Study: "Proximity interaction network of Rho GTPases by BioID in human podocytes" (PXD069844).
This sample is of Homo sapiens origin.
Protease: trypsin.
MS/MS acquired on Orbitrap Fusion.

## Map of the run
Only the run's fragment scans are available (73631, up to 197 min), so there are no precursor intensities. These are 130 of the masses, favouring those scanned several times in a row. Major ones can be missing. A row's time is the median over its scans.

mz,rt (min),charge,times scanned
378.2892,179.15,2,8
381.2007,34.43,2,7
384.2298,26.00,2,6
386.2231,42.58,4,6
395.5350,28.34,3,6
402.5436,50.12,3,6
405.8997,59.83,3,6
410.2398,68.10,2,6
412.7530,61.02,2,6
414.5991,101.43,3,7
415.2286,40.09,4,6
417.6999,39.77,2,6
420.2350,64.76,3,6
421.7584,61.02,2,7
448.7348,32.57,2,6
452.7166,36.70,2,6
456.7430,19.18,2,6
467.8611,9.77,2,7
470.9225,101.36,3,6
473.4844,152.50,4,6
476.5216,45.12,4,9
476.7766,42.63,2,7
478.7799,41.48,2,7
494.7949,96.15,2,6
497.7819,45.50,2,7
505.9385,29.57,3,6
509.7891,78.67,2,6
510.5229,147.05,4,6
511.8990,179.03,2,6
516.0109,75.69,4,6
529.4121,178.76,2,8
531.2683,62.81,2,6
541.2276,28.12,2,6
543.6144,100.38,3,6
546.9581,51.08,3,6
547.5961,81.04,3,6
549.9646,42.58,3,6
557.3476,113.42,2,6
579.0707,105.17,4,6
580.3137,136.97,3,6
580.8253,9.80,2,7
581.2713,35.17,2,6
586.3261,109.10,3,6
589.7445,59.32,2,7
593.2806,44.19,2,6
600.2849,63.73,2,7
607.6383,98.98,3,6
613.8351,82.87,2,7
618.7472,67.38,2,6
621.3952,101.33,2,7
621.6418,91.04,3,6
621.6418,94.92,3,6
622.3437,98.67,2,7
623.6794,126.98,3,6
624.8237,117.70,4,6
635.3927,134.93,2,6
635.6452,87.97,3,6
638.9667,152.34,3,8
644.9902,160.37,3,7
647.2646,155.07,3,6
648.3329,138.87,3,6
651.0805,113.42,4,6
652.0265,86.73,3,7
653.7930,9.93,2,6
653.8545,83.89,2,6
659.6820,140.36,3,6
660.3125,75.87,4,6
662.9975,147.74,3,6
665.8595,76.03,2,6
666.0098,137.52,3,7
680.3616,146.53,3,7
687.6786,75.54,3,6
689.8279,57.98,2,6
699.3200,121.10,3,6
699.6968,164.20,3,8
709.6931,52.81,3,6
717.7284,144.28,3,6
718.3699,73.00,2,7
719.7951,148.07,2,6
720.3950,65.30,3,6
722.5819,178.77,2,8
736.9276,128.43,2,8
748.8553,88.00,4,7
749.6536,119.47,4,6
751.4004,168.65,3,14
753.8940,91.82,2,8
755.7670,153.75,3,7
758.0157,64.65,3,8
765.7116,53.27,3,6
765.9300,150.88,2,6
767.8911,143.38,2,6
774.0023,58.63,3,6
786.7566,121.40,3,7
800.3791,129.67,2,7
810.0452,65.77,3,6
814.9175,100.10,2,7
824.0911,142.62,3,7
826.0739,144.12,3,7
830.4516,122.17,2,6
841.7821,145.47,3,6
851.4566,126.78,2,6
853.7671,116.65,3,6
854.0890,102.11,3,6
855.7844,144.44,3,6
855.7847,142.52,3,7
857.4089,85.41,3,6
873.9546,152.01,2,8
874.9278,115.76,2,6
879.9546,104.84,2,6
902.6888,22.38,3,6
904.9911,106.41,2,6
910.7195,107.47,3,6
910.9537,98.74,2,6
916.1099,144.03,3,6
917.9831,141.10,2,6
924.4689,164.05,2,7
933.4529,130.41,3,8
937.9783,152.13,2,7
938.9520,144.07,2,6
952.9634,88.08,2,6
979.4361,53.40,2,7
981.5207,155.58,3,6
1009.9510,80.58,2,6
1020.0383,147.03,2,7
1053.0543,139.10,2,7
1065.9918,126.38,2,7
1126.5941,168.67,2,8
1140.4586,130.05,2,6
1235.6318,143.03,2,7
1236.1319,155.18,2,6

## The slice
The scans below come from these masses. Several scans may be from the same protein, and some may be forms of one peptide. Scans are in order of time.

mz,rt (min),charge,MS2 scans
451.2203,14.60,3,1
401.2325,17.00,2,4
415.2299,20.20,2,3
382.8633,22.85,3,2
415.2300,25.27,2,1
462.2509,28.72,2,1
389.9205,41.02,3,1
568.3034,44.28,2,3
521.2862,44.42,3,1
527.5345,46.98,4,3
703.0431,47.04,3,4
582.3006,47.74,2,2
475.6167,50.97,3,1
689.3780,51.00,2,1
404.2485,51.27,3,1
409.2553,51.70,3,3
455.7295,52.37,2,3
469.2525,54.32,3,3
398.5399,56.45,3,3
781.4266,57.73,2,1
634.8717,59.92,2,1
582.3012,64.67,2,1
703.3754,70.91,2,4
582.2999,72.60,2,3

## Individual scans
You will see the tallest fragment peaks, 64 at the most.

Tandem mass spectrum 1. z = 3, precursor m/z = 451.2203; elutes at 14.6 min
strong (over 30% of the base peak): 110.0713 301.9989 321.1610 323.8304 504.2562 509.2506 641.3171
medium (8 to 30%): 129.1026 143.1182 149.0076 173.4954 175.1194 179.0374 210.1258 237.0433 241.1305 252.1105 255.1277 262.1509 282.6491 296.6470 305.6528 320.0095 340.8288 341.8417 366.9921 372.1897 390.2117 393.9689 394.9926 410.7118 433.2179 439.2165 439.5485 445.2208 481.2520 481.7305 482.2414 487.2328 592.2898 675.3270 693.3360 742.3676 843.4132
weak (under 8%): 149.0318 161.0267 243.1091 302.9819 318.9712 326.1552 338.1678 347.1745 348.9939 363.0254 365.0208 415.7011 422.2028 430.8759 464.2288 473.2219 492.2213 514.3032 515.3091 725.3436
Putative IDs:
1. (+42.01)-SKNHTTHNQSR, fairly confident
Assignments:
175.1194 y1 +R
262.1509 y2 +S
390.2117 y3 +Q
504.2562 y4 +N
641.3171 y5 +H
321.1610 y5^2+
742.3676 y6 +T
843.4132 y7 +T
422.2028 y7^2+
372.1897 b3 +(+42.01)-SKN
509.2506 b4 +H
255.1277 b4^2+
305.6528 b5^2+ +T
481.7305 b8^2+ +THN
487.2328 y4-17
725.3436 y6-17
492.2213 b4-17
592.2898 b5-18
296.6470 b5-18^2+
693.3360 b6-18
347.1745 b6-18^2+
415.7011 b7-18^2+
473.2219 b8-17^2+
481.2520 a4
445.2208 parent-18^3+
243.1091 internal NQ
252.1105 internal NH
110.0713 H immonium

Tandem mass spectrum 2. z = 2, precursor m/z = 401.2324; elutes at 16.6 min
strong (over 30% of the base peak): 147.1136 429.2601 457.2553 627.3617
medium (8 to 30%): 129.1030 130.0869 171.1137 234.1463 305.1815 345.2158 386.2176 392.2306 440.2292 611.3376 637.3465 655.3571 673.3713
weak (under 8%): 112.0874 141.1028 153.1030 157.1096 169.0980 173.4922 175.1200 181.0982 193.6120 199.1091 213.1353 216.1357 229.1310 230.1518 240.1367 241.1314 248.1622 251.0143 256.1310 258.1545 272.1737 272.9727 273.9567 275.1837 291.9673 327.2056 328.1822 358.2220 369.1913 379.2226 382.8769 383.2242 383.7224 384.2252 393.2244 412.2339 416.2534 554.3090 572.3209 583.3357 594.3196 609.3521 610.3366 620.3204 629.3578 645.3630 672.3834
Putative IDs:
1. RTQAPTK, confident
Assignments:
147.1136 y1 +K
248.1622 y2 +T
345.2158 y3 +P
416.2534 y4 +A
645.3630 y6 +TQ
258.1545 b2 +RT
386.2176 b3 +Q
457.2553 b4 +A
229.1310 b4^2+
554.3090 b5 +P
655.3571 b6 +T
328.1822 b6^2+
129.1030 y1-18
130.0869 y1-17
230.1518 y2-18
327.2056 y3-18
241.1314 b2-17
369.1913 b3-17
440.2292 b4-17
637.3465 b6-18
358.2220 a3
429.2601 a4
627.3617 a6
392.2306 parent-18^2+
141.1028 internal AP-28
169.0980 internal AP
171.1137 internal PT-28
181.0982 internal PT-18
199.1091 internal PT
112.0874 R-17 immonium

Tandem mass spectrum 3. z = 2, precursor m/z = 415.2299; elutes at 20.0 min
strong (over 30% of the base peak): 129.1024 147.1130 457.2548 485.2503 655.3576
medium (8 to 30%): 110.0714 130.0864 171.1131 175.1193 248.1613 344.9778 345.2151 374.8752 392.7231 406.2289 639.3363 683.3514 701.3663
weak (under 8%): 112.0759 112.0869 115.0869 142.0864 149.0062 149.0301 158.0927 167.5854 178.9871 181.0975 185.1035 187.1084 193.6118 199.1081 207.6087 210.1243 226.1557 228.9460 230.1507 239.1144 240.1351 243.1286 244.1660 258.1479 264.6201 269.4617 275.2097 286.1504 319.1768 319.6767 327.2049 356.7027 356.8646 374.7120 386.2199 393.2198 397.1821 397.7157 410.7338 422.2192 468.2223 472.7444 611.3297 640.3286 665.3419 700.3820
Compared with scan 2, the neutral mass is about 28.00 Da heavier. Shared peaks include that scan's y1, y2 and y3. Moved by the same mass, divided by the ion's charge: that scan's b2 to 286.1504, b4 to 485.2503, b4^2+ to 243.1286, b6 to 683.3514.
Putative IDs:
1. (+27.99)-RTQAPTK, leaning
Assignments:
147.1130 y1 +K
248.1613 y2 +T
345.2151 y3 +P
185.1035 b1 +(+27.99)-R
286.1504 b2 +T
485.2503 b4 +QA
243.1286 b4^2+
683.3514 b6 +PT
129.1024 y1-18
130.0864 y1-17
230.1507 y2-18
327.2049 y3-18
397.1821 b3-17
468.2223 b4-17
665.3419 b6-18
386.2199 a3
457.2548 a4
655.3576 a6
406.2289 parent-18^2+
171.1131 internal PT-28
181.0975 internal PT-18
199.1081 internal PT
112.0869 R-17 immonium

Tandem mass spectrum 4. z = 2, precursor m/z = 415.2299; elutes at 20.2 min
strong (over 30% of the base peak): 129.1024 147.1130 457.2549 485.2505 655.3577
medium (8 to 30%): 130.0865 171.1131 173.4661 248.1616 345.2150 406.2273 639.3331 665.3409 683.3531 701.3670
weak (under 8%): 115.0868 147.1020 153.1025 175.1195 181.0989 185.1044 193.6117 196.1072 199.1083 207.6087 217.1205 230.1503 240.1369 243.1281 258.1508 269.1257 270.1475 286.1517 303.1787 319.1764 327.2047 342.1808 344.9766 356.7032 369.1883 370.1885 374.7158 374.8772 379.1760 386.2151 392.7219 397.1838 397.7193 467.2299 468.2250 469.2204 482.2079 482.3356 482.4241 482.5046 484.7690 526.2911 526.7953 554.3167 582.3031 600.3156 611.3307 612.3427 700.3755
Relative to scan 2, the neutral mass is about 28.00 Da heavier. Shared peaks include that scan's y1, y2 and y3. Shifted by that mass, divided by the ion's charge: scan 2's b2 to 286.1517, b4 to 485.2505, b4^2+ to 243.1281, b5 to 582.3031, b6 to 683.3531.
Putative IDs:
1. (+27.99)-RTQAPTK, fairly confident
Assignments:
147.1130 y1 +K
248.1616 y2 +T
345.2150 y3 +P
185.1044 b1 +(+27.99)-R
286.1517 b2 +T
485.2505 b4 +QA
243.1281 b4^2+
582.3031 b5 +P
683.3531 b6 +T
342.1808 b6^2+
129.1024 y1-18
130.0865 y1-17
230.1503 y2-18
327.2047 y3-18
269.1257 b2-17
397.1838 b3-17
468.2250 b4-17
665.3409 b6-18
386.2151 a3
457.2549 a4
655.3577 a6
406.2273 parent-18^2+
171.1131 internal PT-28
181.0989 internal PT-18
199.1083 internal PT
270.1475 internal APT

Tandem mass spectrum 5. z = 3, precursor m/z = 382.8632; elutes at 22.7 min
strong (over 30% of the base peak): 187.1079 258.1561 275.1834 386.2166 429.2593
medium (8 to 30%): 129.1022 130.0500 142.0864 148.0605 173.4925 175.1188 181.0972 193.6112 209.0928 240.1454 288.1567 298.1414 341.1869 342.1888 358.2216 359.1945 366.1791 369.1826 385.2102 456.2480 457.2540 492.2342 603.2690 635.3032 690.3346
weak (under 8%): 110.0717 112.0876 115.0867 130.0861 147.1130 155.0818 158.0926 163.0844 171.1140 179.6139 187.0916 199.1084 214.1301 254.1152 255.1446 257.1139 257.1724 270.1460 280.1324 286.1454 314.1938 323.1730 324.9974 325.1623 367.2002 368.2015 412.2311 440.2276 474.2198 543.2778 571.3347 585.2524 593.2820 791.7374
Compared with scan 2, the neutral mass is about 345.12 Da heavier. Recurring here: scan 2's b2, b3 and b4. Moved by the same mass: scan 2's y1 to 492.2342 (y4 here), y2 to 593.2820 (y5 here), y3 to 690.3346 (y6 here).
Putative IDs:
1. RTQAPTK(+58.01)ASE, leaning
Assignments:
148.0605 y1 +E
492.2342 y4 +K(+58.01)AS
593.2820 y5 +T
690.3346 y6 +P
258.1561 b2 +RT
386.2166 b3 +Q
193.6112 b3^2+
457.2540 b4 +A
130.0500 y1-18
474.2198 y4-18
240.1454 b2-18
368.2015 b3-18
369.1826 b3-17
440.2276 b4-17
412.2311 b7-18^2+
358.2216 a3
429.2593 a4
270.1460 internal APT
359.1945 internal TK(+58.01)A
367.2002 internal PTK(+58.01)-18
385.2102 internal PTK(+58.01)
456.2480 internal APTK(+58.01)
543.2778 internal PTK(+58.01)AS
112.0876 R-17 immonium

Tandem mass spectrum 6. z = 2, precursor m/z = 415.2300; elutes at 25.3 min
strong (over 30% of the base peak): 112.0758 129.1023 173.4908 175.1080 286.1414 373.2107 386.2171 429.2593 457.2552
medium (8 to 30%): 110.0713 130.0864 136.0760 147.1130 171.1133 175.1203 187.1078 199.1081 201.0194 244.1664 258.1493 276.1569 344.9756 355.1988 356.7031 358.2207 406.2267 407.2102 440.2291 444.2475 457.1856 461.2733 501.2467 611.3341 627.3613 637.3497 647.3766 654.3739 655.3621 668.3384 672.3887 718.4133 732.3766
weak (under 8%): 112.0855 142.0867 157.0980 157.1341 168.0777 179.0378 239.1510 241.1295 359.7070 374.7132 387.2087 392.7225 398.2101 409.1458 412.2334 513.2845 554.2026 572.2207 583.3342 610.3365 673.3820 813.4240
Compared with scan 2, the neutral mass is about 28.00 Da heavier. Shared peaks include scan 2's b3, b4 and y1. Moved by the same mass: that scan's y2 to 276.1569, y3 to 373.2107, y4 to 444.2475.
Putative IDs:
1. RTQAPT(+27.99)K, fairly confident
Assignments:
147.1130 y1 +K
276.1569 y2 +T(+27.99)
373.2107 y3 +P
444.2475 y4 +A
386.2171 b3 +RTQ
457.2552 b4 +A
129.1023 y1-18
130.0864 y1-17
258.1493 y2-18
355.1988 y3-18
241.1295 b2-17
440.2291 b4-17
358.2207 a3
429.2593 a4
406.2267 parent-18^2+

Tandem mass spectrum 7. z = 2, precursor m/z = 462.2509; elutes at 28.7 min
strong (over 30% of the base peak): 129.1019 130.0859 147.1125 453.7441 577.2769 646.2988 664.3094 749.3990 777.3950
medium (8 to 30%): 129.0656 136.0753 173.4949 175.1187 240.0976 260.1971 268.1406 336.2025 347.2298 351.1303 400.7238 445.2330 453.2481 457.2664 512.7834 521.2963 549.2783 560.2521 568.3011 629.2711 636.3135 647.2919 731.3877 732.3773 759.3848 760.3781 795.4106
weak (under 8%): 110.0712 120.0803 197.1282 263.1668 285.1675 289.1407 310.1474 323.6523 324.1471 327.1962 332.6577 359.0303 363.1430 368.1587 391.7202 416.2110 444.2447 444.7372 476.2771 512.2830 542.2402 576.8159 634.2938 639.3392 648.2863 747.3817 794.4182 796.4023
Putative IDs:
1. QRYESLK, confident
Assignments:
147.1125 y1 +K
260.1971 y2 +L
347.2298 y3 +S
476.2771 y4 +E
639.3392 y5 +Y
285.1675 b2 +QR
577.2769 b4 +YE
289.1407 b4^2+
664.3094 b5 +S
332.6577 b5^2+
777.3950 b6 +L
129.1019 y1-18
130.0859 y1-17
268.1406 b2-17
560.2521 b4-17
646.2988 b5-18
323.6523 b5-18^2+
324.1471 b5-17^2+
759.3848 b6-18
549.2783 a4
636.3135 a5
749.3990 a6
453.2481 parent-18^2+
453.7441 parent-17^2+
136.0753 Y immonium

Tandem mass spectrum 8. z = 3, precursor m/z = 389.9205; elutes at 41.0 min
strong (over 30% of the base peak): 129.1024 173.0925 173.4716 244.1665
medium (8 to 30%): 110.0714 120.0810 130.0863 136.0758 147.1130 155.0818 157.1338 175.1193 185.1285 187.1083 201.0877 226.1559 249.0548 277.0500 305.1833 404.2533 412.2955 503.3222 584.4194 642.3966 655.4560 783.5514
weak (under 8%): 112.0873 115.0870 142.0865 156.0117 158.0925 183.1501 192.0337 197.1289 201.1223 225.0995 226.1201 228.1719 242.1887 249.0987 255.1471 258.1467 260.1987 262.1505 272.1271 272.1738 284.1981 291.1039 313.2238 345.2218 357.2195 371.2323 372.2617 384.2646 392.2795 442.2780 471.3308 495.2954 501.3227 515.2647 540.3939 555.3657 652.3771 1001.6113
Putative IDs:
1. AEAIKALVKPK, confident
Assignments:
147.1130 y1 +K
244.1665 y2 +P
372.2617 y3 +K
471.3308 y4 +V
584.4194 y5 +L
655.4560 y6 +A
783.5514 y7 +K
392.2795 y7^2+
201.0877 b2 +AE
272.1271 b3 +A
129.1024 y1-18
130.0863 y1-17
226.1559 y2-18
284.1981 y5-17^2+
495.2954 b5-18
173.0925 a2
313.2238 internal AIK
384.2646 internal AIKA
412.2955 internal KALV

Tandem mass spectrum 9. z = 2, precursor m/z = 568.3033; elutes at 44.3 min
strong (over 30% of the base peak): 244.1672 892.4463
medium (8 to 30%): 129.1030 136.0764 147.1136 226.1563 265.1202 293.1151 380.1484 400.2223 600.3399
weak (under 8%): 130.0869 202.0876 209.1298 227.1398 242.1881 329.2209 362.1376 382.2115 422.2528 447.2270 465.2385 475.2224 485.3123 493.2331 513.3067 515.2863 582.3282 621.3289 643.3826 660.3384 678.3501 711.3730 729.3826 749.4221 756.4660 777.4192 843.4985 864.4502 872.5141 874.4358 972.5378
Putative IDs:
1. YESLKGVDPK, confident
Assignments:
147.1136 y1 +K
244.1672 y2 +P
515.2863 y5 +GVD
643.3826 y6 +K
756.4660 y7 +L
843.4985 y8 +S
422.2528 y8^2+
972.5378 y9 +E
293.1151 b2 +YE
380.1484 b3 +S
493.2331 b4 +L
621.3289 b5 +K
678.3501 b6 +G
777.4192 b7 +V
892.4463 b8 +D
129.1030 y1-18
130.0869 y1-17
226.1563 y2-18
227.1398 y2-17
362.1376 b3-18
475.2224 b4-18
660.3384 b6-18
874.4358 b8-18
265.1202 a2
465.2385 a4
749.4221 a7
864.4502 a8
242.1881 internal LK
329.2209 internal SLK
400.2223 internal KGVD
136.0764 Y immonium

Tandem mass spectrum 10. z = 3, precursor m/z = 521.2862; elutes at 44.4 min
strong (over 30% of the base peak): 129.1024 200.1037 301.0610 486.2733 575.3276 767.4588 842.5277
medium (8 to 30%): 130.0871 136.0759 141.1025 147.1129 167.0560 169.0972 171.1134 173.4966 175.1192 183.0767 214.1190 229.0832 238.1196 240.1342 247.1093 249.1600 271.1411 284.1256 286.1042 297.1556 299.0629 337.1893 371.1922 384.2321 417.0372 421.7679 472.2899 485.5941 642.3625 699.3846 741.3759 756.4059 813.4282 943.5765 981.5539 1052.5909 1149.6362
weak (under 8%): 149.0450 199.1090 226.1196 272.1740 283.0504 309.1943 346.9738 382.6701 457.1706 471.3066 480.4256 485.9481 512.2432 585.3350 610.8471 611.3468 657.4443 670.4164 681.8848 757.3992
Putative IDs:
1. AQAAAPAS(+27.99)VPAQAPKR, fairly confident
Assignments:
175.1192 y1 +R
471.3066 y4 +APK
767.4588 y7 +PAQ
384.2321 y7^2+
981.5539 y9 +S(+27.99)V
1052.5909 y10 +A
1149.6362 y11 +P
575.3276 y11^2+
610.8471 y12^2+ +A
681.8848 y14^2+ +AA
200.1037 b2 +AQ
271.1411 b3 +A
183.0767 b2-17
214.1190 internal AAA
240.1342 internal AAP
284.1256 internal PAS(+27.99)
297.1556 internal PAQ
611.3468 y12^2+ 13C

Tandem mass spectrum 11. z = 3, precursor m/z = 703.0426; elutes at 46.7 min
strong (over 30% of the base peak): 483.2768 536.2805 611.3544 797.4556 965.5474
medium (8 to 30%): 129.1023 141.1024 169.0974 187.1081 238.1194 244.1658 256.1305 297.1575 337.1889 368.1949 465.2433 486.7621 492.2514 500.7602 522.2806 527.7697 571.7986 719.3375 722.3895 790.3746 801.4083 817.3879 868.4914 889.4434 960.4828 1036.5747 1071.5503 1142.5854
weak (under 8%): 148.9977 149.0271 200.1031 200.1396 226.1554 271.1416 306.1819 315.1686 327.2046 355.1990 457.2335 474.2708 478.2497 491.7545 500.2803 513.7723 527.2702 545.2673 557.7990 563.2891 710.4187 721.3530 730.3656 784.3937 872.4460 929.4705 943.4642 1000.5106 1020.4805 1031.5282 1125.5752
Putative IDs:
1. AKDQTK(+58.01)AQAAAPASVPAQAPK, leaning
Assignments:
244.1658 y2 +PK
611.3544 y6
306.1819 y6^2+
710.4187 y7 +V
797.4556 y8 +S
868.4914 y9 +A
965.5474 y10 +P
483.2768 y10^2+
1036.5747 y11 +A
200.1396 b2 +AK
315.1686 b3 +D
730.3656 b6 +QTK(+58.01)
801.4083 b7 +A
929.4705 b8 +Q
465.2433 b8^2+
1000.5106 b9 +A
500.7602 b9^2+
1071.5503 b10 +A
536.2805 b10^2+
1142.5854 b11 +A
571.7986 b11^2+
129.1023 y1-18
226.1554 y2-18
474.2708 y10-18^2+
297.1575 b3-18
784.3937 b7-17
491.7545 b9-18^2+
492.2514 b9-17^2+
527.2702 b10-18^2+
527.7697 b10-17^2+
1125.5752 b11-17
563.2891 b11-17^2+
141.1024 internal AP-28
169.0974 internal AP
187.1081 internal SV
200.1031 internal AQ
238.1194 internal PAS-18
256.1305 internal PAS
271.1416 internal AQA
355.1990 internal PASV
368.1949 internal PAQA

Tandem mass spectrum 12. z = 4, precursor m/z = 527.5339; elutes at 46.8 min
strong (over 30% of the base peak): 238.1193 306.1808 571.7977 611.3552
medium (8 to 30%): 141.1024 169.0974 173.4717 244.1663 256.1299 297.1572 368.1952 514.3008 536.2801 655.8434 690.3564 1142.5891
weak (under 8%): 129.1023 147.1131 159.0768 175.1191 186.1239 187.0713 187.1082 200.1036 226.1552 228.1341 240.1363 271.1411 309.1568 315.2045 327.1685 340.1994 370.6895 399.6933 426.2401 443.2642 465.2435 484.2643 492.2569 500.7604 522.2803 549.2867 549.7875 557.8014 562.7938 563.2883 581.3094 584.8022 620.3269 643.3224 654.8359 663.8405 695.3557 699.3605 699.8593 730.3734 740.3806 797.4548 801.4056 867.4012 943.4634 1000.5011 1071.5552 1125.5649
Putative IDs:
1. AKDQTK(+58.01)AQAAAPASVPAQAPK, tentative
2. AK(+58.01)DQTKAQAAAPASVPAQAPK, doubtful
Positional isomers that this scan does not fully resolve.
Assignments (first sequence):
147.1131 y1 +K
244.1663 y2 +P
315.2045 y3 +A
443.2642 y4 +Q
514.3008 y5 +A
611.3552 y6 +P
306.1808 y6^2+
797.4548 y8 +SV
730.3734 b6
801.4056 b7 +A
465.2435 b8^2+ +Q
1000.5011 b9 +A
500.7604 b9^2+
1071.5552 b10 +A
536.2801 b10^2+
1142.5891 b11 +A
571.7977 b11^2+
620.3269 b12^2+ +P
655.8434 b13^2+ +A
699.3605 b14^2+ +S
129.1023 y1-18
226.1552 y2-18
426.2401 y4-17
297.1572 b3-18
1125.5649 b11-17
562.7938 b11-18^2+
563.2883 b11-17^2+
690.3564 b14-18^2+
740.3806 b15-17^2+
141.1024 internal AP-28
159.0768 internal AS
169.0974 internal AP
187.1082 internal SV
200.1036 internal AQ
238.1193 internal PAS-18
240.1363 internal AAP
256.1299 internal PAS
271.1411 internal AQA
327.1685 internal APAS
368.1952 internal PAQA
699.8593 b14^2+ 13C

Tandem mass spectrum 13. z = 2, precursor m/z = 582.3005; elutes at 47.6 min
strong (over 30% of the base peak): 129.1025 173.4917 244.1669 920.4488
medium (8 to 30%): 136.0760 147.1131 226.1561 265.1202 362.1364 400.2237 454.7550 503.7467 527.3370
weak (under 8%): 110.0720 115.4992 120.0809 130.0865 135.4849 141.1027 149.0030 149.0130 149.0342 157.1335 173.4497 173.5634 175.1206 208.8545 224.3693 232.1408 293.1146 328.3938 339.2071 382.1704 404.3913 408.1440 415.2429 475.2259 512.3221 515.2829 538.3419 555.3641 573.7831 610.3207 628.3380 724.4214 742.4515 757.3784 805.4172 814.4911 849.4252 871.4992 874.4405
Compared with scan 9, the neutral mass is about 27.99 Da heavier. The peaks in common include that scan's b2, y1, y2 and y5. Moved by the same mass: that scan's b3 to 408.1440, b7 to 805.4172, b8 to 920.4488, y8 to 871.4992.
Putative IDs:
1. YES(+27.99)LKGVDPK, leaning
2. (+27.99)-YESLKGVDPK, doubtful
Positional isomers that this scan does not fully resolve.
Assignments (first sequence):
147.1131 y1 +K
244.1669 y2 +P
515.2829 y5 +GVD
871.4992 y8 +S(+27.99)LK
293.1146 b2 +YE
408.1440 b3 +S(+27.99)
805.4172 b7
920.4488 b8 +D
129.1025 y1-18
130.0865 y1-17
226.1561 y2-18
265.1202 a2
573.7831 parent-17^2+
400.2237 internal KGVD
136.0760 Y immonium

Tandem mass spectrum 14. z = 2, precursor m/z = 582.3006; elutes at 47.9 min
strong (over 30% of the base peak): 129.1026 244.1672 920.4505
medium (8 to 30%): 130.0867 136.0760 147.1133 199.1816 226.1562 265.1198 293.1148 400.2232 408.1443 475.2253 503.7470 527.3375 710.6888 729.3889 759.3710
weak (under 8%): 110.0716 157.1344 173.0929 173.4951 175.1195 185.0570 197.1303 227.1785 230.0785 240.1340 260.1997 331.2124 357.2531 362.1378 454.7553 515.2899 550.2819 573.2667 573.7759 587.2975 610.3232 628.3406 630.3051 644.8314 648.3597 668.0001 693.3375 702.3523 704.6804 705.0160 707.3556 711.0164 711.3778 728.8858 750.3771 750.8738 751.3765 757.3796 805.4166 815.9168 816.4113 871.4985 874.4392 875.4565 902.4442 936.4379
Compared with scan 9, the neutral mass is about 27.99 Da heavier. Shared peaks include that scan's b2, y1, y2 and y5. Shifted by that mass: that scan's b3 to 408.1443, b7 to 805.4166, b8 to 920.4505, y8 to 871.4985.
Putative IDs:
1. YES(+27.99)LKGVDPK, leaning
2. (+27.99)-YESLKGVDPK, doubtful
Positional isomers that this scan does not fully resolve.
Assignments (first sequence):
147.1133 y1 +K
244.1672 y2 +P
515.2899 y5 +GVD
871.4985 y8 +S(+27.99)LK
293.1148 b2 +YE
408.1443 b3 +S(+27.99)
805.4166 b7
920.4505 b8 +D
129.1026 y1-18
130.0867 y1-17
226.1562 y2-18
902.4442 b8-18
265.1198 a2
400.2232 internal KGVD
136.0760 Y immonium

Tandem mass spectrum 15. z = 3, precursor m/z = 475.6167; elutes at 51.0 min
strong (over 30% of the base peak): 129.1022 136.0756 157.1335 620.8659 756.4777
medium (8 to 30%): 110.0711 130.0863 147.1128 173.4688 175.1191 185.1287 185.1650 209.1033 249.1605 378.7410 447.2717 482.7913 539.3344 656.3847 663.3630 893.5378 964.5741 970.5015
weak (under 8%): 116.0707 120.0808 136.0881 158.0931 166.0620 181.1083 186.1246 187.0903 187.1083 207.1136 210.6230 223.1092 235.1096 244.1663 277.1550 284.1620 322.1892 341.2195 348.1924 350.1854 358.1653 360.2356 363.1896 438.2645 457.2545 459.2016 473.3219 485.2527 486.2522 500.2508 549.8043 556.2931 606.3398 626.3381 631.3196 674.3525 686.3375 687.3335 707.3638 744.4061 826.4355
Putative IDs:
1. LAYIAHPK(+58.01)LGKR, leaning
Assignments:
175.1191 y1 +R
360.2356 y3 +GK
473.3219 y4 +L
756.4777 y6 +PK(+58.01)
378.7410 y6^2+
893.5378 y7 +H
447.2717 y7^2+
964.5741 y8 +A
482.7913 y8^2+
539.3344 y9^2+ +I
620.8659 y10^2+ +Y
656.3847 y11^2+ +A
185.1287 b2 +LA
348.1924 b3 +Y
158.0931 y1-17
157.1335 a2
181.1083 internal AH-28
186.1246 internal GK
207.1136 internal AY-28
209.1033 internal AH
235.1096 internal AY
249.1605 internal YI-28
277.1550 internal YI
284.1620 internal PK(+58.01)
322.1892 internal IAH
485.2527 internal YIAH
110.0711 H immonium
136.0756 Y immonium

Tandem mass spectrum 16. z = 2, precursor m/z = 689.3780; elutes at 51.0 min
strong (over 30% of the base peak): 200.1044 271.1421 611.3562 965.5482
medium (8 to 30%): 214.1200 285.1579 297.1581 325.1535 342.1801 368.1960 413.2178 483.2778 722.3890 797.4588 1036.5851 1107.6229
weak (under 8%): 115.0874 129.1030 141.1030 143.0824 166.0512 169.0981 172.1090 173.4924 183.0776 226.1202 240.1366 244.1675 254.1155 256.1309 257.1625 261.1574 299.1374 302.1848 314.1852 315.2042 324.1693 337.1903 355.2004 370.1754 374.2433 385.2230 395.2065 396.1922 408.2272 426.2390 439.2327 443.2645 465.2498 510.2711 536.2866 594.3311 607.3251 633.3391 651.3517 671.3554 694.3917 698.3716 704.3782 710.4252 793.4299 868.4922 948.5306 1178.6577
Relative to scan 10, the neutral mass is about 184.10 Da lighter. Shared peaks include scan 10's b2 and b3. Moved by the same mass, divided by the ion's charge: that scan's y9 to 797.4588 (y8 here), y10 to 868.4922 (y9 here), y11 to 965.5482 (y10 here), y11^2+ to 483.2778 (y10^2+ here).
Putative IDs:
1. AQAAAPASVPAQAPK, confident
Assignments:
244.1675 y2 +PK
315.2042 y3 +A
443.2645 y4 +Q
611.3562 y6 +PA
710.4252 y7 +V
797.4588 y8 +S
868.4922 y9 +A
965.5482 y10 +P
483.2778 y10^2+
1036.5851 y11 +A
1107.6229 y12 +A
1178.6577 y13 +A
200.1044 b2 +AQ
271.1421 b3 +A
342.1801 b4 +A
413.2178 b5 +A
510.2711 b6 +P
129.1030 y1-18
426.2390 y4-17
594.3311 y6-17
948.5306 y10-17
183.0776 b2-17
254.1155 b3-17
324.1693 b4-18
325.1535 b4-17
395.2065 b5-18
396.1922 b5-17
172.1090 a2
314.1852 a4
385.2230 a5
115.0874 internal AA-28
141.1030 internal AP-28
143.0824 internal AA
169.0981 internal AP
214.1200 internal AAA
240.1366 internal AAP
256.1309 internal PAS
297.1581 internal PAQ
355.2004 internal PASV
368.1960 internal PAQA
465.2498 internal PAQAP

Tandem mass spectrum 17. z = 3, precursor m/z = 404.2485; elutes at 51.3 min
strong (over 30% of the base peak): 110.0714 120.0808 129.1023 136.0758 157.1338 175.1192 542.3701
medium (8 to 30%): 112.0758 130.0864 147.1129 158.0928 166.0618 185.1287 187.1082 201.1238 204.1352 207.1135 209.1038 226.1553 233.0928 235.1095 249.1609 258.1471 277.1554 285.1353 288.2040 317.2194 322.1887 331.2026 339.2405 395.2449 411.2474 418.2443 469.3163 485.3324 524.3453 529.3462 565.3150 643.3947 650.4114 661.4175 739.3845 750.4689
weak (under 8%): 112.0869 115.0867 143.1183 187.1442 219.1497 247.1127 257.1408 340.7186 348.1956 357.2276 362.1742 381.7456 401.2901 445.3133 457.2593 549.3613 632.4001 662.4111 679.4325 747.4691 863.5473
Putative IDs:
1. LAYIAHPKLGK, confident
Assignments:
147.1129 y1 +K
204.1352 y2 +G
317.2194 y3 +L
445.3133 y4 +K
542.3701 y5 +P
679.4325 y6 +H
750.4689 y7 +A
863.5473 y8 +I
185.1287 b2 +LA
348.1956 b3 +Y
129.1023 y1-18
130.0864 y1-17
187.1082 y2-17
662.4111 y6-17
157.1338 a2
322.1887 internal IAH
339.2405 internal PKL
110.0714 H immonium
136.0758 Y immonium

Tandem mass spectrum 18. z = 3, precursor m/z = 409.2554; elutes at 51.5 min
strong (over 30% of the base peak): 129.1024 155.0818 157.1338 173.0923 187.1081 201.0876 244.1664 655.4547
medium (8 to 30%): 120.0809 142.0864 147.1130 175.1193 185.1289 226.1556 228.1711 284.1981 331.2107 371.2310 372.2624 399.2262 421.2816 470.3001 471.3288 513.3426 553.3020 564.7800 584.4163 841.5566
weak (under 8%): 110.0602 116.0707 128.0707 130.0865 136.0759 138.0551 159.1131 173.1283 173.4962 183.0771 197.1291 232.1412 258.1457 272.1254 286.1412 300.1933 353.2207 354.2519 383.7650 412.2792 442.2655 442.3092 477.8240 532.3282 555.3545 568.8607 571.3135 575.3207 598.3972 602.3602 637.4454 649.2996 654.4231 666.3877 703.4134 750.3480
Relative to scan 8, the neutral mass is about 58.00 Da heavier. Recurring here: that scan's b2, b3, y1, y2, y3, y4, y5 and y6. Moved by the same mass, divided by the ion's charge: that scan's y7 to 841.5566, y7^2+ to 421.2816.
Putative IDs:
1. AEAIK(+58.01)ALVKPK, leaning
Assignments:
147.1130 y1 +K
244.1664 y2 +P
372.2624 y3 +K
471.3288 y4 +V
584.4163 y5 +L
655.4547 y6 +A
841.5566 y7 +K(+58.01)
421.2816 y7^2+
477.8240 y8^2+ +I
513.3426 y9^2+ +A
201.0876 b2 +AE
272.1254 b3 +A
571.3135 b5 +IK(+58.01)
129.1024 y1-18
130.0865 y1-17
226.1556 y2-18
354.2519 y3-18
284.1981 y5-17^2+
568.8607 y10-18^2+
183.0771 b2-18
553.3020 b5-18
173.0923 a2
157.1338 internal AI-28
185.1289 internal AI
228.1711 internal VK
258.1457 internal K(+58.01)A
300.1933 internal IK(+58.01)
371.2310 internal AIK(+58.01)
442.2655 internal AIK(+58.01)A
470.3001 internal K(+58.01)ALV

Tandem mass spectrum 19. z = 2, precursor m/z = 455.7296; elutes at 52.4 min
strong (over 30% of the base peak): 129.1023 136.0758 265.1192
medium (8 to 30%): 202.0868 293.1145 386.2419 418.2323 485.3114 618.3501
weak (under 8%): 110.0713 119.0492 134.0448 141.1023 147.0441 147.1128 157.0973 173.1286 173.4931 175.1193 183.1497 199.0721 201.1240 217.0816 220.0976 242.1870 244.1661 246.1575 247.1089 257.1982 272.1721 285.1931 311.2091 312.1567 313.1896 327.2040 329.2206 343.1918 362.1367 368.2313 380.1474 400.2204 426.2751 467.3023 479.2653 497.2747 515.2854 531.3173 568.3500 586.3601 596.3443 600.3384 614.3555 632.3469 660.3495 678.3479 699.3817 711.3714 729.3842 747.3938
Compared with scan 9, this peptide measures about 225.15 Da lighter. The peaks in common include that scan's b2, b3 and b6. Moved by the same mass: scan 9's y6 to 418.2323 (y4 here), y7 to 531.3173 (y5 here), y8 to 618.3501 (y6 here), y9 to 747.3938 (y7 here).
Putative IDs:
1. YESLKGVD, confident
Assignments:
134.0448 y1 +D
418.2323 y4 +KGV
531.3173 y5 +L
618.3501 y6 +S
747.3938 y7 +E
293.1145 b2 +YE
380.1474 b3 +S
678.3479 b6 +LKG
400.2204 y4-18
600.3384 y6-18
729.3842 y7-18
362.1367 b3-18
265.1192 a2
129.1023 internal GV-28
157.0973 internal GV
173.1286 internal SL-28
199.0721 internal ES-18
201.1240 internal SL
217.0816 internal ES
242.1870 internal LK
285.1931 internal KGV
311.2091 internal SLK-18
329.2206 internal SLK
386.2419 internal SLKG
136.0758 Y immonium

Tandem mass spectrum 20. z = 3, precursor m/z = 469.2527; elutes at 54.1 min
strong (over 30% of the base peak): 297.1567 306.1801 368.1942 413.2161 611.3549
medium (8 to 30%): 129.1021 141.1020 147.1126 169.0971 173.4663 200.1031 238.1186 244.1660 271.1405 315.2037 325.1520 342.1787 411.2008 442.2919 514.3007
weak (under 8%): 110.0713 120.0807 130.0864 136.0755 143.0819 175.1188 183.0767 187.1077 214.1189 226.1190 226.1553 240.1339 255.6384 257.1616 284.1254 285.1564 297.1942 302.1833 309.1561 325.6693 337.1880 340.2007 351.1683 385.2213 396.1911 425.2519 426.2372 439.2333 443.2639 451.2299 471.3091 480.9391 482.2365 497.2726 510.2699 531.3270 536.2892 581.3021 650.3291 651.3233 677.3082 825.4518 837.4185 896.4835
Compared with scan 16, this peptide measures about 27.99 Da heavier. Shared peaks include that scan's b3, b4, b5, b6, y2, y3, y4 and y6. Shifted by that mass, divided by the ion's charge: that scan's y8 to 825.4518, y9 to 896.4835, y10^2+ to 497.2726.
Putative IDs:
1. AQAAAPAS(+27.99)VPAQAPK, leaning
Assignments:
147.1126 y1 +K
244.1660 y2 +P
315.2037 y3 +A
443.2639 y4 +Q
514.3007 y5 +A
611.3549 y6 +P
306.1801 y6^2+
825.4518 y8 +S(+27.99)V
896.4835 y9 +A
497.2726 y10^2+ +P
200.1031 b2 +AQ
271.1405 b3 +A
342.1787 b4 +A
413.2161 b5 +A
510.2699 b6 +P
581.3021 b7 +A
129.1021 y1-18
130.0864 y1-17
226.1553 y2-18
297.1942 y3-18
425.2519 y4-18
426.2372 y4-17
183.0767 b2-17
325.1520 b4-17
396.1911 b5-17
385.2213 a5
141.1020 internal AP-28
143.0819 internal AA
169.0971 internal AP
214.1189 internal AAA
240.1339 internal AAP
284.1254 internal PAS(+27.99)
297.1567 internal PAQ
368.1942 internal PAQA

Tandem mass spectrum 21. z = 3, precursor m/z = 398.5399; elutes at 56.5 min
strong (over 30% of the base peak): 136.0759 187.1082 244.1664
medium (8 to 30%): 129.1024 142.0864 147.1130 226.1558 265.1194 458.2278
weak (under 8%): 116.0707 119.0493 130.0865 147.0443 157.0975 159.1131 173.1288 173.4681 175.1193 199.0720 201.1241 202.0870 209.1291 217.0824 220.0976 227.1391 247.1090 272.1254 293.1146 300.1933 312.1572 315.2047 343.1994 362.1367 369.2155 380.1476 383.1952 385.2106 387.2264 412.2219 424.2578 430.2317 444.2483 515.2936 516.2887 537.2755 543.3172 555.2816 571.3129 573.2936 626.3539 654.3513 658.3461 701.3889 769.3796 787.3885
Putative IDs:
1. YESLK(+58.01)GVDPK, doubtful
Assignments:
147.1130 y1 +K
244.1664 y2 +P
701.3889 y6
293.1146 b2 +YE
380.1476 b3 +S
129.1024 y1-18
130.0865 y1-17
226.1558 y2-18
227.1391 y2-17
362.1367 b3-18
265.1194 a2
157.0975 internal GV
173.1288 internal SL-28
199.0720 internal ES-18
201.1241 internal SL
217.0824 internal ES
272.1254 internal GVD
300.1933 internal LK(+58.01)
312.1572 internal VDP
343.1994 internal K(+58.01)GV
369.2155 internal SLK(+58.01)-18
387.2264 internal SLK(+58.01)
444.2483 internal SLK(+58.01)G
458.2278 internal K(+58.01)GVD
136.0759 Y immonium

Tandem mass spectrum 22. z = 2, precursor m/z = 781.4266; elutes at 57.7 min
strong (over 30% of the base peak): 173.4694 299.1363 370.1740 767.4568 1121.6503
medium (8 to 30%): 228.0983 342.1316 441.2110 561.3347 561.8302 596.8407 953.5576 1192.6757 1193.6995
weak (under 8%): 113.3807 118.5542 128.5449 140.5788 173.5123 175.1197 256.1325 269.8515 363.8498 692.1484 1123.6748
Putative IDs:
1. (+27.99)-AQAAAPASVPAQAPKR, tentative
Assignments:
175.1197 y1 +R
767.4568 y7
953.5576 y9 +SV
1121.6503 y11 +PA
1192.6757 y12 +A
596.8407 y12^2+
228.0983 b2 +(+27.99)-AQ
299.1363 b3 +A
370.1740 b4 +A
441.2110 b5 +A
256.1325 internal PAS

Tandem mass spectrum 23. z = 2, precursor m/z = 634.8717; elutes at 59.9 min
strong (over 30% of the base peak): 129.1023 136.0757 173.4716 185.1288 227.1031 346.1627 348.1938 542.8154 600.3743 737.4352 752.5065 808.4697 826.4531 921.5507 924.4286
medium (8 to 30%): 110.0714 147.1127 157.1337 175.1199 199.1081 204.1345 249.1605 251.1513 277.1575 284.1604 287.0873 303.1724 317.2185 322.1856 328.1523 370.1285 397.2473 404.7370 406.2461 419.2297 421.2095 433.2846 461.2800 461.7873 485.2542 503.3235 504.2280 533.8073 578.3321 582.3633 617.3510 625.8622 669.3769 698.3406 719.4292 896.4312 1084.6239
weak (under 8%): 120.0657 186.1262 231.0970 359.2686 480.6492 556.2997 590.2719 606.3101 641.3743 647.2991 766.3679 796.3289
Relative to scan 17, the neutral mass is about 58.01 Da heavier. Shared peaks include scan 17's b2, b3, y1, y2 and y3. Shifted by that mass: that scan's y4 to 503.3235, y5 to 600.3743, y6 to 737.4352, y7 to 808.4697, y8 to 921.5507.
Putative IDs:
1. LAYIAHPK(+58.01)LGK, leaning
Assignments:
147.1127 y1 +K
204.1345 y2 +G
317.2185 y3 +L
503.3235 y4 +K(+58.01)
600.3743 y5 +P
737.4352 y6 +H
808.4697 y7 +A
404.7370 y7^2+
921.5507 y8 +I
1084.6239 y9 +Y
542.8154 y9^2+
578.3321 y10^2+ +A
185.1288 b2 +LA
348.1938 b3 +Y
461.2800 b4 +I
669.3769 b6 +AH
129.1023 y1-18
186.1262 y2-18
157.1337 a2
433.2846 a4
625.8622 parent-18^2+
249.1605 internal YI-28
277.1575 internal YI
284.1604 internal PK(+58.01)
397.2473 internal PK(+58.01)L
419.2297 internal AYIA
485.2542 internal YIAH
110.0714 H immonium
136.0757 Y immonium

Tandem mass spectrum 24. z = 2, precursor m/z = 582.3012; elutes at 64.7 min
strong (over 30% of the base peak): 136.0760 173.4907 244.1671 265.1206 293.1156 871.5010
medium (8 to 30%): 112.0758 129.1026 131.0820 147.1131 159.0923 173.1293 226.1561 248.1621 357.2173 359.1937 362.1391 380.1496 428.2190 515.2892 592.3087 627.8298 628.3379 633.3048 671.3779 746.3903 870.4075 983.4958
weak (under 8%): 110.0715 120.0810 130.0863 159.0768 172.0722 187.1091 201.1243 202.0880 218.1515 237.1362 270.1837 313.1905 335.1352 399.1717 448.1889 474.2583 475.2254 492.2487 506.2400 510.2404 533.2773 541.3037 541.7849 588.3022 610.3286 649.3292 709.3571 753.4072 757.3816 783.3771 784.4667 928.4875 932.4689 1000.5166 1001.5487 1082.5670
Against scan 9, this peptide measures about 28.00 Da heavier. Recurring here: that scan's b2, b3, y1, y2 and y5. Shifted by that mass: that scan's b5 to 649.3292, y6 to 671.3779, y7 to 784.4667, y8 to 871.5010, y9 to 1000.5166.
Putative IDs:
1. YESLK(+27.99)GVDPK, fairly confident
Assignments:
147.1131 y1 +K
244.1671 y2 +P
359.1937 y3 +D
515.2892 y5 +GV
671.3779 y6 +K(+27.99)
784.4667 y7 +L
871.5010 y8 +S
1000.5166 y9 +E
293.1156 b2 +YE
380.1496 b3 +S
649.3292 b5 +LK(+27.99)
129.1026 y1-18
130.0863 y1-17
226.1561 y2-18
983.4958 y9-17
492.2487 y9-17^2+
362.1391 b3-18
475.2254 b4-18
265.1206 a2
173.1293 internal SL-28
201.1243 internal SL
270.1837 internal LK(+27.99)
313.1905 internal K(+27.99)GV
357.2173 internal SLK(+27.99)
428.2190 internal K(+27.99)GVD
136.0760 Y immonium

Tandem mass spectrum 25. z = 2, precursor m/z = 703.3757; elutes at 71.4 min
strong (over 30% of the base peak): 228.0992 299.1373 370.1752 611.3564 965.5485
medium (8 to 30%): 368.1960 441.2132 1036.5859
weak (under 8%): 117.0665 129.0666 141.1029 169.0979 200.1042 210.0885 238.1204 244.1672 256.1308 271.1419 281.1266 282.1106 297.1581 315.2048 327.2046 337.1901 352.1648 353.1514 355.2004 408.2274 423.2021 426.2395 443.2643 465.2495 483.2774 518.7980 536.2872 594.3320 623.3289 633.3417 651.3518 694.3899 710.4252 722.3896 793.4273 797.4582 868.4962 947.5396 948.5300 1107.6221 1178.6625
Relative to scan 16, the neutral mass is about 28.00 Da heavier. Recurring here: scan 16's y7, y8, y9, y10, y10^2+, y11, y12 and y13. Moved by the same mass: that scan's b2 to 228.0992, b3 to 299.1373, b4 to 370.1752, b5 to 441.2132.
Putative IDs:
1. (+27.99)-AQAAAPASVPAQAPK, fairly confident
Assignments:
244.1672 y2 +PK
315.2048 y3 +A
443.2643 y4 +Q
611.3564 y6 +PA
710.4252 y7 +V
797.4582 y8 +S
868.4962 y9 +A
965.5485 y10 +P
483.2774 y10^2+
1036.5859 y11 +A
518.7980 y11^2+
1107.6221 y12 +A
1178.6625 y13 +A
228.0992 b2 +(+27.99)-AQ
299.1373 b3 +A
370.1752 b4 +A
441.2132 b5 +A
426.2395 y4-17
594.3320 y6-17
947.5396 y10-18
948.5300 y10-17
210.0885 b2-18
281.1266 b3-18
282.1106 b3-17
352.1648 b4-18
353.1514 b4-17
423.2021 b5-18
200.1042 a2
271.1419 a3
141.1029 internal AP-28
169.0979 internal AP
238.1204 internal PAS-18
256.1308 internal PAS
297.1581 internal PAQ
355.2004 internal PASV
368.1960 internal PAQA
465.2495 internal PAQAP

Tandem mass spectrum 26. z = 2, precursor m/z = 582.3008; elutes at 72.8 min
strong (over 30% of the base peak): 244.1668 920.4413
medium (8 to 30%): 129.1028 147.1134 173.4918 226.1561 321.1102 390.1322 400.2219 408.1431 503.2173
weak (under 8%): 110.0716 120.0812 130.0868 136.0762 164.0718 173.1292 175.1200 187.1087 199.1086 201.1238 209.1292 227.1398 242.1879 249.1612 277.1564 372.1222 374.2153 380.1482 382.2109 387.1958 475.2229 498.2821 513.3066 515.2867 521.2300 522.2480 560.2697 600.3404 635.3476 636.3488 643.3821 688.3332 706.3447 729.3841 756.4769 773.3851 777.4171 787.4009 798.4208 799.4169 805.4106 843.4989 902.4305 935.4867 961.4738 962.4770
Same precursor as scan 24, but 8 min later. A modification may sit on another residue here, which would move the fragments between the two sites. The peaks in common include that scan's y1, y2 and y5.
Putative IDs:
1. (+27.99)-YESLKGVDPK, fairly confident
Assignments:
147.1134 y1 +K
244.1668 y2 +P
515.2867 y5 +GVD
643.3821 y6 +K
843.4989 y8 +SL
321.1102 b2 +(+27.99)-YE
408.1431 b3 +S
521.2300 b4 +L
706.3447 b6 +KG
805.4106 b7 +V
920.4413 b8 +D
129.1028 y1-18
130.0868 y1-17
226.1561 y2-18
227.1398 y2-17
390.1322 b3-18
503.2173 b4-18
688.3332 b6-18
787.4009 b7-18
902.4305 b8-18
164.0718 a1
380.1482 a3
777.4171 a7
173.1292 internal SL-28
201.1238 internal SL
242.1879 internal LK
400.2219 internal KGVD
136.0762 Y immonium

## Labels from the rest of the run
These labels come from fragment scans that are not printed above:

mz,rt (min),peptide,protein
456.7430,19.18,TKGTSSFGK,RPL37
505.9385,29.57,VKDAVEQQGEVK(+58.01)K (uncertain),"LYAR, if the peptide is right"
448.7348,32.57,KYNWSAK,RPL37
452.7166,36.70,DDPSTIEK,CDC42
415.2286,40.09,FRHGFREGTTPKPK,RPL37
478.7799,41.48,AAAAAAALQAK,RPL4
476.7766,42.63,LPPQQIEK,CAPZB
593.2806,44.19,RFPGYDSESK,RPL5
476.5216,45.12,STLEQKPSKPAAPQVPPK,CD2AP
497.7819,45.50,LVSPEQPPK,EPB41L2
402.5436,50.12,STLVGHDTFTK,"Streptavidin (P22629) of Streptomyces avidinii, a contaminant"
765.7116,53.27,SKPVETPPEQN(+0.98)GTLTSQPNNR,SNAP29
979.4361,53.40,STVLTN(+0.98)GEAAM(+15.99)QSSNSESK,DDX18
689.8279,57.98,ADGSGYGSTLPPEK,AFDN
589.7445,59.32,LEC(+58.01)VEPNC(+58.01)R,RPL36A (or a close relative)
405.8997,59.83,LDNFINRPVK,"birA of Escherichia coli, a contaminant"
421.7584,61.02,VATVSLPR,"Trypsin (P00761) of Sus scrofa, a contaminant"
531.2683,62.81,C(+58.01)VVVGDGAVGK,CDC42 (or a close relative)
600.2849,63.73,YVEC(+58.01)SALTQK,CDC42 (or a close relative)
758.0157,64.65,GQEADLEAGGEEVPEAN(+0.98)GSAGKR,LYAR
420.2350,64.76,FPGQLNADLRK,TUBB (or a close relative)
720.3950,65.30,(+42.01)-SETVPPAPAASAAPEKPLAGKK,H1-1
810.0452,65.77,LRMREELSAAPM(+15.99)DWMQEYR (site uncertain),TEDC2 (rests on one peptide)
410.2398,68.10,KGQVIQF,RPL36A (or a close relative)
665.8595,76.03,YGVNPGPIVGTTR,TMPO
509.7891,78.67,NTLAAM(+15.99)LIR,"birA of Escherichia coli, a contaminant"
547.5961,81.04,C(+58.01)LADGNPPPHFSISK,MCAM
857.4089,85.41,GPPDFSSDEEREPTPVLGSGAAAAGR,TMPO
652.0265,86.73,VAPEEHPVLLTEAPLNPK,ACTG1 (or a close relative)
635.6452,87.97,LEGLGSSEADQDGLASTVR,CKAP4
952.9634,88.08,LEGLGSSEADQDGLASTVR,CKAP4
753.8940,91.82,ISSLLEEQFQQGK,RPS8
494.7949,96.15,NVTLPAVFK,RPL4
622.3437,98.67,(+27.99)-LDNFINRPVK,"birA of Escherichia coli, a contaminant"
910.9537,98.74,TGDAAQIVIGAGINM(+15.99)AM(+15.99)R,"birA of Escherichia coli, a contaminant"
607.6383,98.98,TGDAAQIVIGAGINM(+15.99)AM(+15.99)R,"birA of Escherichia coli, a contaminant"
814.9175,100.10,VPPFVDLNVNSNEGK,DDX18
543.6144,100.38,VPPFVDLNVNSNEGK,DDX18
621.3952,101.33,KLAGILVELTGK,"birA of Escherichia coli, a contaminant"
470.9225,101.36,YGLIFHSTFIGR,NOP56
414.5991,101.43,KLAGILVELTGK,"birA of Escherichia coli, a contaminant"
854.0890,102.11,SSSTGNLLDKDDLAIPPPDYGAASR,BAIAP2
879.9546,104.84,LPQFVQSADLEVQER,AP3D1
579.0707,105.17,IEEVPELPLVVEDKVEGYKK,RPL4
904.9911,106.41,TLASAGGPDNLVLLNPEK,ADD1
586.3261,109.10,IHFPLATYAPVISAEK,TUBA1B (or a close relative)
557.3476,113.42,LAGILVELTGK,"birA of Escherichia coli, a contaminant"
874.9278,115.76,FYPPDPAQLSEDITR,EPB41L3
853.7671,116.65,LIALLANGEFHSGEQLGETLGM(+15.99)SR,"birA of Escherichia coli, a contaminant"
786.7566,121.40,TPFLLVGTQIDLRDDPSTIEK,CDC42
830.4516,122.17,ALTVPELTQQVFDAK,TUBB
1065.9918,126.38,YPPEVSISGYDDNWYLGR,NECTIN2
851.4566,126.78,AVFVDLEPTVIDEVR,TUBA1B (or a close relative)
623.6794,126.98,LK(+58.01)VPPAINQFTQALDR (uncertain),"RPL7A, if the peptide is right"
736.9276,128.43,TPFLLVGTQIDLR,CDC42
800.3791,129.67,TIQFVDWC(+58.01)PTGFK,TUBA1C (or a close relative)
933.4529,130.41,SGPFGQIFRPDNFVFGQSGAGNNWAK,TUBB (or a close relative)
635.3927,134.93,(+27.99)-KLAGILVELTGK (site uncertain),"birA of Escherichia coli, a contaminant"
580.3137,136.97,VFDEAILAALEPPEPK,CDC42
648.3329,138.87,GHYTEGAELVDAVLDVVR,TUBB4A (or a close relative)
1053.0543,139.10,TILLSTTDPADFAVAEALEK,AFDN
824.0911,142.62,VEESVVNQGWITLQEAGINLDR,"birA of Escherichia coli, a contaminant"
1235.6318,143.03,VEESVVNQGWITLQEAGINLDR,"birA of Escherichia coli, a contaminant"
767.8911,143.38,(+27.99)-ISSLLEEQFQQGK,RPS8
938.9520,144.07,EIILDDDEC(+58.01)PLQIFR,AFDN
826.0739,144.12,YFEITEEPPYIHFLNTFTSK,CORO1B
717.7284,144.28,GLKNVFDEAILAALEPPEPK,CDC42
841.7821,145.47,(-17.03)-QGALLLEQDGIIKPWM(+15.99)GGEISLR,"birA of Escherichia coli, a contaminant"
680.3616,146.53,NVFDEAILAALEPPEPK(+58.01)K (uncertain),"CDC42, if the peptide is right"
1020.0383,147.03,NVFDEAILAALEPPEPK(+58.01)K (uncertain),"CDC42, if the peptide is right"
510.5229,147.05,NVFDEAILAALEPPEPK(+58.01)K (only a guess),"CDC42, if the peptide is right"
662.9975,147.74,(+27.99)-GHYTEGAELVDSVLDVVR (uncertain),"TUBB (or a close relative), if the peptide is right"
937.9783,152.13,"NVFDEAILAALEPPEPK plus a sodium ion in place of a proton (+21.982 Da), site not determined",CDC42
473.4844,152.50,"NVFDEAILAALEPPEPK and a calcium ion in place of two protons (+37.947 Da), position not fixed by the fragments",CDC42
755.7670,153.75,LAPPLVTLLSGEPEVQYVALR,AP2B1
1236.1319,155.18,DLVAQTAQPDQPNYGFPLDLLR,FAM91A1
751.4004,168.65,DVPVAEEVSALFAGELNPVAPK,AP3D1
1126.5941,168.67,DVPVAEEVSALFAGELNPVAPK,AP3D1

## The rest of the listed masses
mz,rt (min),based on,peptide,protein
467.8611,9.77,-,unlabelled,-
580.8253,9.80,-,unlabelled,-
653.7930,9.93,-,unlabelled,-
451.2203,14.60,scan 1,(+42.01)-SKNHTTHNQSR,RPL29
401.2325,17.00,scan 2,RTQAPTK,RPL29
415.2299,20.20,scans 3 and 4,(+27.99)-RTQAPTK,RPL29
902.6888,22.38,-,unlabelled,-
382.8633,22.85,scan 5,RTQAPTK(+58.01)ASE (uncertain),"RPL29, if the peptide is right"
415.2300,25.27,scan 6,RTQAPT(+27.99)K,RPL29
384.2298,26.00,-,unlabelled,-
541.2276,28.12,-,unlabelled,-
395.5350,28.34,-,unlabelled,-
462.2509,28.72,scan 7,QRYESLK,RPL29
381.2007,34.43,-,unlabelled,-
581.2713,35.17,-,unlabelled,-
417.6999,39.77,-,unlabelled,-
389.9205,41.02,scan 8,AEAIKALVKPK,RPL29
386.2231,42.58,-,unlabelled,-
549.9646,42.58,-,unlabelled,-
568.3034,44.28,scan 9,YESLKGVDPK,RPL29
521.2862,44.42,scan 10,AQAAAPAS(+27.99)VPAQAPKR,RPL29
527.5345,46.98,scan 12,AKDQTK(+58.01)AQAAAPASVPAQAPK (uncertain),"RPL29, if the peptide is right"
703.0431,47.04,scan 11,AKDQTK(+58.01)AQAAAPASVPAQAPK (uncertain),"RPL29, if the peptide is right"
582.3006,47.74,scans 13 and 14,YES(+27.99)LKGVDPK (site uncertain),RPL29
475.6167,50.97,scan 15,LAYIAHPK(+58.01)LGKR (uncertain),"RPL29, if the peptide is right"
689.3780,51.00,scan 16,AQAAAPASVPAQAPK,RPL29
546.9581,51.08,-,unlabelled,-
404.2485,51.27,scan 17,LAYIAHPKLGK,RPL29
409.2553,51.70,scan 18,AEAIK(+58.01)ALVKPK (uncertain),"RPL29, if the peptide is right"
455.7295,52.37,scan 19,YESLKGVD,RPL29
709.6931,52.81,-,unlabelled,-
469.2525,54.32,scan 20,AQAAAPAS(+27.99)VPAQAPK (uncertain),"RPL29, if the peptide is right"
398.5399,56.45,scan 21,YESLK(+58.01)GVDPK (only a guess),"RPL29, if the peptide is right"
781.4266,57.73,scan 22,(+27.99)-AQAAAPASVPAQAPKR (only a guess),"RPL29, if the peptide is right"
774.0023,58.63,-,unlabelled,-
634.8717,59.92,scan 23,LAYIAHPK(+58.01)LGK (uncertain),"RPL29, if the peptide is right"
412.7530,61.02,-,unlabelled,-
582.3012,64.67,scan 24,YESLK(+27.99)GVDPK,RPL29
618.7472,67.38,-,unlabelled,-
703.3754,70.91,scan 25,(+27.99)-AQAAAPASVPAQAPK,RPL29
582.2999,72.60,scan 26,(+27.99)-YESLKGVDPK,RPL29
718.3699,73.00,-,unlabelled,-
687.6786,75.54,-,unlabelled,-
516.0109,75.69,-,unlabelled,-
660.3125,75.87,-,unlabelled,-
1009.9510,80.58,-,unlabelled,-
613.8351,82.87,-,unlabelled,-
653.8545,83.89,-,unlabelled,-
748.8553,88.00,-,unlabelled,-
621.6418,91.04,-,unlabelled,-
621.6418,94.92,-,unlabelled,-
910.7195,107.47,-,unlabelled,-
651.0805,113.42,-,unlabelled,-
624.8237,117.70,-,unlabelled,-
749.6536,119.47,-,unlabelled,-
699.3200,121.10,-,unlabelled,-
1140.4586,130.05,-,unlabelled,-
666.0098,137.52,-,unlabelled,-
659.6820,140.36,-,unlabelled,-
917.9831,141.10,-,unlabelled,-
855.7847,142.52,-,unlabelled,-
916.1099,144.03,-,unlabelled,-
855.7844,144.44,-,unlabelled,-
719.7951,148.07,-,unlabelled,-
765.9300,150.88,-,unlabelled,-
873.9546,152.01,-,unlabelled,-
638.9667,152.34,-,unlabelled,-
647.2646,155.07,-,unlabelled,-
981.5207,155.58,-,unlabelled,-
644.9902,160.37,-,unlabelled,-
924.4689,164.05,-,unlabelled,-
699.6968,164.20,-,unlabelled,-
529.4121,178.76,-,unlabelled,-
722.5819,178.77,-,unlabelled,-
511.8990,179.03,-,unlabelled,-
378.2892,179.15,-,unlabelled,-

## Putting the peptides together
- Scans 1, 2, 4, 6, 7, 8, 9, 10, 13, 14, 16, 17, 19, 24, 25 and 26: 9 peptides of Large ribosomal subunit protein eL29 (RPL29, P47914). These scans cover residues 4-14, 27-38, 69-79, 96-106 and 135-156 of its 159 residues. Scans 3, 5, 11, 12, 15, 18, 20, 21, 22 and 23 may belong here too.